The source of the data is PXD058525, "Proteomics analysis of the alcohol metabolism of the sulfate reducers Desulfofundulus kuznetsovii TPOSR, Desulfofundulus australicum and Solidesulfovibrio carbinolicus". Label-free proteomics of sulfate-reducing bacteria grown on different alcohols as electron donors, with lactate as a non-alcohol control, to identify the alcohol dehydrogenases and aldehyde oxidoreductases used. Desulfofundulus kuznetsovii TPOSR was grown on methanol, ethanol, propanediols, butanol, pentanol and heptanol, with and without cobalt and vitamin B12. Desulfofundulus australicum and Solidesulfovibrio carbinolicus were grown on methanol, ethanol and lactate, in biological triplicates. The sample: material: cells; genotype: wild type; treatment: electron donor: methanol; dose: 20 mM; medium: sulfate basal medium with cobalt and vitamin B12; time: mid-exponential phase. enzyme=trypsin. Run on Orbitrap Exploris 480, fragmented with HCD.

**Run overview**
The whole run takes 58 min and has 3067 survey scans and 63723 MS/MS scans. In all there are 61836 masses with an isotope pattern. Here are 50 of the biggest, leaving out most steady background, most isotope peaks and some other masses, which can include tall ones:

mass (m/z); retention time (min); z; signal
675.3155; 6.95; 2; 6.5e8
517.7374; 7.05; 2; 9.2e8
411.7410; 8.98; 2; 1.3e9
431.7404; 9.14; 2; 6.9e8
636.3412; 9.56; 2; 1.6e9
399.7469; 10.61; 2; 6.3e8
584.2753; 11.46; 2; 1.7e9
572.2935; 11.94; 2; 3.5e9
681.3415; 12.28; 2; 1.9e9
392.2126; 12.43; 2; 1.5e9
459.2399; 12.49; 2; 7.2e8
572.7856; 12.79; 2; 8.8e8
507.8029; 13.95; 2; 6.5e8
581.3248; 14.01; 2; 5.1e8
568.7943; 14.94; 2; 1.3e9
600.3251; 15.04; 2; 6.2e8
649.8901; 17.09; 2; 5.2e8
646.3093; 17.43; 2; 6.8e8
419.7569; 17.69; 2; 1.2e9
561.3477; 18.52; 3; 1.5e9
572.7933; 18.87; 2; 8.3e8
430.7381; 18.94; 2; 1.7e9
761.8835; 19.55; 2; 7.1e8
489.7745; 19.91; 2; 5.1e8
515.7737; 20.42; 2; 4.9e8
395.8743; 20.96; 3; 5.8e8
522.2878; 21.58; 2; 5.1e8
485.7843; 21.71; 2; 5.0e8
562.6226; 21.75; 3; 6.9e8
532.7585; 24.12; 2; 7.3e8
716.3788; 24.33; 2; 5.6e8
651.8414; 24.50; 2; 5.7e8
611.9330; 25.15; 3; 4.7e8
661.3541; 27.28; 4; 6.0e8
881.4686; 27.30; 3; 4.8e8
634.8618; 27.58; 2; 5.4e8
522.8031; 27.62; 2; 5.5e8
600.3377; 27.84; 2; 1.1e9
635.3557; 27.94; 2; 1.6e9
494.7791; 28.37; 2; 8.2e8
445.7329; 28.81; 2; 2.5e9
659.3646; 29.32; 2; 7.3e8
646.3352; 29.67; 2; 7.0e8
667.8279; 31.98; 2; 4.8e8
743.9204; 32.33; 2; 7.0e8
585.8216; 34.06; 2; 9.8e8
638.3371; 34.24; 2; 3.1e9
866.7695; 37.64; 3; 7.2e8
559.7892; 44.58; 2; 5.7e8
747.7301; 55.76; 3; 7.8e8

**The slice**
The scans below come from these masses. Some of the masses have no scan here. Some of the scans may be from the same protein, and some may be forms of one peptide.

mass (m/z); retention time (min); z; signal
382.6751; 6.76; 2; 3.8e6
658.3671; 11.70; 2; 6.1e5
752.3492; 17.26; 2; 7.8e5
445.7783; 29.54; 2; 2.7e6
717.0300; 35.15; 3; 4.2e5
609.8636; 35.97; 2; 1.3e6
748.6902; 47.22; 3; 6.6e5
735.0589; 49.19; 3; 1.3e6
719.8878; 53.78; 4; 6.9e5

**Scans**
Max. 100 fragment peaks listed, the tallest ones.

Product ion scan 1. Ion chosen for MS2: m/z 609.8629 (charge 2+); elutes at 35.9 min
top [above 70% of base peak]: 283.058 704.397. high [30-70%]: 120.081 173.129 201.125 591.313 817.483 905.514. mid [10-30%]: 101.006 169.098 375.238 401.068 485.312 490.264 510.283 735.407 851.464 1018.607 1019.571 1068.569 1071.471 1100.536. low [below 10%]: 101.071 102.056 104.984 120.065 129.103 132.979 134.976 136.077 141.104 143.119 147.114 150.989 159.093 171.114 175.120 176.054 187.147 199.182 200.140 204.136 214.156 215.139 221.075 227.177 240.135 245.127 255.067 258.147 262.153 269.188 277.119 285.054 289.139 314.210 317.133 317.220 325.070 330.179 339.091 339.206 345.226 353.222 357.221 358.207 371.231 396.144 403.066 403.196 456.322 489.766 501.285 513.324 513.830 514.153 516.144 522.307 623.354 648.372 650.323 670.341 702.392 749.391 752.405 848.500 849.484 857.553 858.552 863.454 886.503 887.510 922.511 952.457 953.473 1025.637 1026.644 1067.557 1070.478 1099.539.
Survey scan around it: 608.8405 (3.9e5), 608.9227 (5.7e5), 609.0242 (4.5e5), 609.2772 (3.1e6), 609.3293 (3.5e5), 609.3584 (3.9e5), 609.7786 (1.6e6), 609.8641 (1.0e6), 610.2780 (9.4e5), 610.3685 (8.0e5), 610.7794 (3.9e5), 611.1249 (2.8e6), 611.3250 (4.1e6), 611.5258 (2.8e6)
Proposed sequence: SLLGLSYPALGK (0.99)
Ion assignments: 129.103 y1-H2O, 136.077 imm(Y), 147.114 y1, 173.129 a2, 201.125 b2, 204.136 y2, 240.135 internal-GLS-H2O, 258.147 internal-GLS, 314.210 b3, 317.220 y3, 339.206 internal-PALG, 353.222 b4-H2O, 371.231 b4, 485.312 y5, 501.285 y10-NH3^2+, 648.372 y6, 735.407 y7, 848.500 y8, 887.510 y9-H2O, 905.514 y9, 1018.607 y10
Further peaks fit a co-eluting peptide: SLPAVETFLSR/2 at m/z 610.34, with 175.120 y1, 262.153 y2, 375.238 y3, 522.307 y4, 623.354 y5, 851.464 y7, 922.511 y8

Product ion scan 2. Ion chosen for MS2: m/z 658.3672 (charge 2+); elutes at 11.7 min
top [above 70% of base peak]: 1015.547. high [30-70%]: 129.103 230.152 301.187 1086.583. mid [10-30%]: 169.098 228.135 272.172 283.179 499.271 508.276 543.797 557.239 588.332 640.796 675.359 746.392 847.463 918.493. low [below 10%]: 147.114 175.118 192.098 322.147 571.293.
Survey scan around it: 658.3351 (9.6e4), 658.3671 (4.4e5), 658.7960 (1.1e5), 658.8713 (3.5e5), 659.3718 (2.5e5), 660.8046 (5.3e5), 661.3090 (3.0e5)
Proposed sequence: TKAPATASGDGVLK (0.99)
Ion assignments: 129.103 y1-H2O, 147.114 y1, 169.098 internal-AP, 230.152 b2, 283.179 b3-H2O, 301.187 b3, 499.271 y11-H2O^2+, 508.276 y11^2+, 543.797 y12^2+, 588.332 y6, 675.359 y7, 746.392 y8, 847.463 y9, 918.493 y10, 1015.547 y11, 1086.583 y12

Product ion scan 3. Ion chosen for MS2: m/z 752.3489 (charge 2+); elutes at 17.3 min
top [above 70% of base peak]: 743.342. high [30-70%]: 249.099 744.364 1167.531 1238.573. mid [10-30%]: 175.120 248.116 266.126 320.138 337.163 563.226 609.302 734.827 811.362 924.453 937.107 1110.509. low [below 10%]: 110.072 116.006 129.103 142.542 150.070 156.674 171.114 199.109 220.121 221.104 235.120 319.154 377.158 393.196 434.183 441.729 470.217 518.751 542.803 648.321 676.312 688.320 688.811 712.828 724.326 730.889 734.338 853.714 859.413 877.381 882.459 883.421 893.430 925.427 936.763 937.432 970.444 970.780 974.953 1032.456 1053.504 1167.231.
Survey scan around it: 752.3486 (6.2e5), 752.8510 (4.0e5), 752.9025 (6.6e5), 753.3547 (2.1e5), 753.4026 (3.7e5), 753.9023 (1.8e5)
Proposed sequence: QHAGGELSDAEFSR (0.99)
Ion assignments: 110.072 imm(H), 175.120 y1, 248.116 b2-H2O, 249.099 b2-NH3, 266.126 b2, 319.154 b3-H2O, 320.138 b3-NH3, 337.163 b3, 377.158 b4-NH3, 434.183 b5-NH3, 563.226 b6-NH3, 609.302 y5, 676.312 b7-NH3, 688.320 y13^2+, 724.326 y6, 743.342 parent-H2O^2+, 811.362 y7, 877.381 b9-H2O, 924.453 y8, 1110.509 y10, 1167.531 y11, 1238.573 y12

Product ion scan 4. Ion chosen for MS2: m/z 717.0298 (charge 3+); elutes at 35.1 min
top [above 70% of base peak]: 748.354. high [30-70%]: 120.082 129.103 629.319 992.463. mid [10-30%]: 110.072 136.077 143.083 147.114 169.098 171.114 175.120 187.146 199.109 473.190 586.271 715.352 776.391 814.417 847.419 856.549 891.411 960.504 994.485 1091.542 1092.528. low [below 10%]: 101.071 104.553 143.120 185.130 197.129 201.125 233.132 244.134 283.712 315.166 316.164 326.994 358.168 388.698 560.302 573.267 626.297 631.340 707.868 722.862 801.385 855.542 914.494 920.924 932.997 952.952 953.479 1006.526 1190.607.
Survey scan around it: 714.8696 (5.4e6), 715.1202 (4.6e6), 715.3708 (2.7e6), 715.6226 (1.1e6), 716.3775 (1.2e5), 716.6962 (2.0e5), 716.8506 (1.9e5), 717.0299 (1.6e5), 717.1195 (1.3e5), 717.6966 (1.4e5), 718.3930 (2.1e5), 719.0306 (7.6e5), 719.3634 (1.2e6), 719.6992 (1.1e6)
Proposed sequence: AATPAFAADAAVVTDFPYGHR isolated at M+1 (0.90)
Ion assignments: 110.072 imm(H), 120.082 imm(F), 136.077 imm(Y), 143.083 b2, 175.120 y1, 244.134 b3, 315.166 y5^2+, 388.698 y6^2+, 573.267 internal-PAFAAD, 629.319 y5, 715.352 y13-H2O^2+, 776.391 y6, 891.411 y7, 992.463 y8, 994.485 y19-H2O^2+, 1091.542 y9, 1190.607 y10

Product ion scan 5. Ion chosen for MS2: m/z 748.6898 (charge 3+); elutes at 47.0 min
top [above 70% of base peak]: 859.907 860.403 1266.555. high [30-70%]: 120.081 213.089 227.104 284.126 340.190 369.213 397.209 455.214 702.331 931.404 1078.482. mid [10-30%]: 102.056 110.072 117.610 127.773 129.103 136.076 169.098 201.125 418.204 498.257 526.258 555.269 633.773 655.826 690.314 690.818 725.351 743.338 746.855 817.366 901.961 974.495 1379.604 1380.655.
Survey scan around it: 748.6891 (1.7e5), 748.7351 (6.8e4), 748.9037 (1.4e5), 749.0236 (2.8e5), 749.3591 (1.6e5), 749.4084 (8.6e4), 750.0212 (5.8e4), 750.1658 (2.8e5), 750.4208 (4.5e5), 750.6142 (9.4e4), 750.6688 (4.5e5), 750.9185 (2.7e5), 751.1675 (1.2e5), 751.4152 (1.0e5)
Proposed sequence: APDLEPELIGMFNDFHDAGR (0.99)
Ion assignments: 102.056 imm(E), 110.072 imm(H), 120.081 imm(F), 169.098 b2, 213.089 internal-PD, 227.104 internal-EP, 284.126 b3, 340.190 internal-LEP, 369.213 a4, 397.209 b4, 418.204 y4, 455.214 internal-PDLE, 498.257 a5, 526.258 b5, 555.269 y5, 633.773 y11^2+, 690.314 y12^2+, 690.818 y12^2+ isotope, 702.331 y6, 746.855 y13^2+, 817.366 y7, 859.907 y15^2+, 860.403 y15^2+ isotope, 931.404 y8, 1078.482 y9, 1266.555 y11, 1379.604 y12

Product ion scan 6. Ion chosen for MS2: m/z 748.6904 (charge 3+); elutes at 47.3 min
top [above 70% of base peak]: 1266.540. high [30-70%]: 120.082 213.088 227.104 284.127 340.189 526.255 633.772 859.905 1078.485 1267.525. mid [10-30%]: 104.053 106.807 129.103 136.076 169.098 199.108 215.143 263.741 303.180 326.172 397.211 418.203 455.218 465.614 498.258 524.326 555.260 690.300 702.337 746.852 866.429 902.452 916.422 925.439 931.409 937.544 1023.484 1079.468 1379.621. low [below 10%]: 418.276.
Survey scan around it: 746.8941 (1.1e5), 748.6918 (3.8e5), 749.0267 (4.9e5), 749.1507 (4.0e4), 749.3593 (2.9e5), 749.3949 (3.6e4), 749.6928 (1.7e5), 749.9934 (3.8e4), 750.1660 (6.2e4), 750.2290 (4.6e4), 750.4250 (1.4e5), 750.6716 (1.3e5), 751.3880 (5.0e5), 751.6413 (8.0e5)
Same precursor as scan 5 and at about the same time. Shared peaks include scan 5's y6, y8, y9, y11, y11^2+, y12, y13^2+ and y15^2+.
Proposed sequence: APDLEPELIGMFNDFHDAGR (0.99)
Ion assignments: 104.053 imm(M), 120.082 imm(F), 169.098 b2, 199.108 internal-EP-CO, 213.088 internal-PD, 227.104 internal-EP, 284.127 b3, 303.180 y3, 326.172 internal-PDL, 340.189 internal-LEP, 397.211 b4, 418.203 y4, 455.218 internal-PDLE, 498.258 a5, 526.255 b5, 555.260 y5, 633.772 y11^2+, 702.337 y6, 746.852 y13^2+, 859.905 y15^2+, 931.409 y8, 1078.485 y9, 1266.540 y11, 1379.621 y12

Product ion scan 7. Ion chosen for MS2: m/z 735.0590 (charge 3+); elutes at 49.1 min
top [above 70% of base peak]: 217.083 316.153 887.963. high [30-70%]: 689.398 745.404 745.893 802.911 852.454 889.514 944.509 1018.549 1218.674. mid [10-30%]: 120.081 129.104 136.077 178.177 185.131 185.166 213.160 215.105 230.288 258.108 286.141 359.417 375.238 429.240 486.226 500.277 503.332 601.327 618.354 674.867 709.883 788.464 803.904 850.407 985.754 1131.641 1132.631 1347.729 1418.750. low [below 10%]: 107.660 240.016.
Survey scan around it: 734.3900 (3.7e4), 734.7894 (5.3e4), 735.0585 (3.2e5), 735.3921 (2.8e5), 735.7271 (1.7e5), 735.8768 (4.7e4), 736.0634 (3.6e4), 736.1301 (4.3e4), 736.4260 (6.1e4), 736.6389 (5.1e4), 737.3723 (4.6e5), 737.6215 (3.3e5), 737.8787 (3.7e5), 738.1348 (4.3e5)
Proposed sequence: TDVLAVDAAESLETVADKLSR (0.99)
Ion assignments: 185.131 internal-LA, 185.166 internal-VL-CO, 213.160 internal-VL, 215.105 internal-DV, 217.083 b2, 258.108 internal-DAA, 286.141 internal-AVD, 316.153 b3, 375.238 y3, 429.240 b4, 500.277 b5, 503.332 y4, 601.327 y5-NH3, 618.354 y5, 689.398 y6, 709.883 y13^2+, 745.404 y14^2+, 788.464 y7, 802.911 y15^2+, 852.454 y16^2+, 887.963 y17^2+, 889.514 y8, 944.509 y18^2+, 1018.549 y9, 1131.641 y10, 1218.674 y11, 1347.729 y12, 1418.750 y13

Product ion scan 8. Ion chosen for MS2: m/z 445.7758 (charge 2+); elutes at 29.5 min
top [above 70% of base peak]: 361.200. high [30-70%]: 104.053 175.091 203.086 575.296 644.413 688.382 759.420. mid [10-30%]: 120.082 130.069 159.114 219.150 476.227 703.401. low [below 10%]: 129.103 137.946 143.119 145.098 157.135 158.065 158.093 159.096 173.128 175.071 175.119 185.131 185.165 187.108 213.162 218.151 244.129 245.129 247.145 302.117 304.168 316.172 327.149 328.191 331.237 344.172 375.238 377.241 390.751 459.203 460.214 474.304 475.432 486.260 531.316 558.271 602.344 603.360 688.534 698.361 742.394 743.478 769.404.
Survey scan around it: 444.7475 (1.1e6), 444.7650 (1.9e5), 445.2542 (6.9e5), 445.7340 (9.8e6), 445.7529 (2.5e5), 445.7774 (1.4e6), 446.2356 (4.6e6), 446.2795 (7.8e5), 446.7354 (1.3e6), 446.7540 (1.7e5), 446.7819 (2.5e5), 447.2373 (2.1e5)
Proposed sequence: FVGIVSLR (0.90)
Ion assignments: 120.082 imm(F), 158.093 y1-NH3, 175.119 y1, 219.150 a2, 247.145 b2, 304.168 b3, 375.238 y3, 474.304 y4, 603.360 b6, 644.413 y6, 743.478 y7
Further peaks fit a co-eluting peptide: MAIVDWR/2 at m/z 445.73, with 203.086 b2, 316.172 b3, 361.200 y2, 476.227 y3, 575.296 y4, 688.382 y5, 759.420 y6

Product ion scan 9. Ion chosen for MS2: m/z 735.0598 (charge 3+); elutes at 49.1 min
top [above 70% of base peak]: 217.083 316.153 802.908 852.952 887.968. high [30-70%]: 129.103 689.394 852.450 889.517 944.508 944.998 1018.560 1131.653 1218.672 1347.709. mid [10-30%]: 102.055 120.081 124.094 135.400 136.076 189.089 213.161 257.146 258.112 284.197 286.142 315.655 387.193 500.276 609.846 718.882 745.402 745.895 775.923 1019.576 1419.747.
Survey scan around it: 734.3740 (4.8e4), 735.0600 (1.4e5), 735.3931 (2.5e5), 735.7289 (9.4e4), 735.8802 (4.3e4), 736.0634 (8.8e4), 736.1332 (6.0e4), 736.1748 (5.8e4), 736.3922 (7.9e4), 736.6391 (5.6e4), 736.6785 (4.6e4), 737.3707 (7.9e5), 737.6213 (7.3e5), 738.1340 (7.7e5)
The same precursor as scan 7 and at about the same time. Shared peaks include scan 7's y10, y11, y12, y14^2+, y15^2+, y16^2+, y17^2+ and y18^2+.
Proposed sequence: TDVLAVDAAESLETVADKLSR (0.99)
Ion assignments: 102.055 imm(E), 189.089 a2, 213.161 internal-VL, 217.083 b2, 258.112 internal-DAA, 284.197 internal-VLA, 286.142 internal-AVD, 316.153 b3, 387.193 internal-TVAD, 500.276 b5, 609.846 y11^2+, 689.394 y6, 745.402 y14^2+, 802.908 y15^2+, 852.450 y16^2+, 852.952 y16^2+ isotope, 887.968 y17^2+, 889.517 y8, 944.508 y18^2+, 1018.560 y9, 1131.653 y10, 1218.672 y11, 1347.709 y12

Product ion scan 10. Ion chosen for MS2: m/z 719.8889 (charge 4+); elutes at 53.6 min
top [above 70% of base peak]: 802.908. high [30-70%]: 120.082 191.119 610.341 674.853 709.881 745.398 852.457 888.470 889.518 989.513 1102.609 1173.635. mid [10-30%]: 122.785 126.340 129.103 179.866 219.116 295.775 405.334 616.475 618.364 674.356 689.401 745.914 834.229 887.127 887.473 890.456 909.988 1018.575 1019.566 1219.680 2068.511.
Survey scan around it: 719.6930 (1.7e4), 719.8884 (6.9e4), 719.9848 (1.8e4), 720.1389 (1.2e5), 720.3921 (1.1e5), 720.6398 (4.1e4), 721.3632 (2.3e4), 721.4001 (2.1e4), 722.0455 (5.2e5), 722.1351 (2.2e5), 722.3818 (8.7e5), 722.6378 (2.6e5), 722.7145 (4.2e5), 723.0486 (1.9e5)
Against scan 9, the neutral mass is about 673.37 Da heavier. The peaks in common include that scan's y6, y8, y9, y14^2+, y15^2+ and y16^2+. Moved by the same mass: that scan's b2 to 890.456 (b8 here), b3 to 989.513 (b9 here), b5 to 1173.635 (b11 here).
Proposed sequence: AFDALRTDVLAVDAAESLETVADKLSR (0.90)
Ion assignments: 120.082 imm(F), 191.119 a2, 219.116 b2, 618.364 y5, 674.356 b6, 689.401 y6, 709.881 y13^2+, 745.398 y14^2+, 802.908 y15^2+, 852.457 y16^2+, 889.518 y8, 890.456 b8, 989.513 b9, 1018.575 y9, 1102.609 b10, 1173.635 b11

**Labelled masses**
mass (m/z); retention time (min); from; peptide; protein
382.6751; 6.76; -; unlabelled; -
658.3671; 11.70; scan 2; TKAPATASGDGVLK; Chromosomal replication initiator protein DnaA (A0A4P6HIW0)
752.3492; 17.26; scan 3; QHAGGELSDAEFSR; Chromosomal replication initiator protein DnaA (A0A4P6HIW0)
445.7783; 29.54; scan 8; FVGIVSLR; CBS domain-containing protein (A0A4P6HMH7)
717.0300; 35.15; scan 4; AATPAFAADAAVVTDFPYGHR isolated at M+1; Chromosomal replication initiator protein DnaA (A0A4P6HIW0)
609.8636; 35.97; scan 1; SLLGLSYPALGK; Chromosomal replication initiator protein DnaA (A0A4P6HIW0)
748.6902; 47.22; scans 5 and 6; APDLEPELIGMFNDFHDAGR; Chromosomal replication initiator protein DnaA (A0A4P6HIW0)
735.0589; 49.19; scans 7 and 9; TDVLAVDAAESLETVADKLSR; CBS domain-containing protein (A0A4P6HMH7)
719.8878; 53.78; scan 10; AFDALRTDVLAVDAAESLETVADKLSR; CBS domain-containing protein (A0A4P6HMH7)

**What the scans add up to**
- Scans 1, 2, 3, 4, 5 and 6: 5 peptides of Chromosomal replication initiator protein DnaA (C3Y92_00005, A0A4P6HIW0, Solidesulfovibrio carbinolicus). These scans cover residues 2-15, 93-113, 219-238, 323-336 and 391-402 of its 446 residues.
- Scans 7, 8, 9 and 10: 3 peptides of CBS domain-containing protein (C3Y92_13845, A0A4P6HMH7, Solidesulfovibrio carbinolicus). These scans cover residues 6-32 and 51-58 of its 162 residues.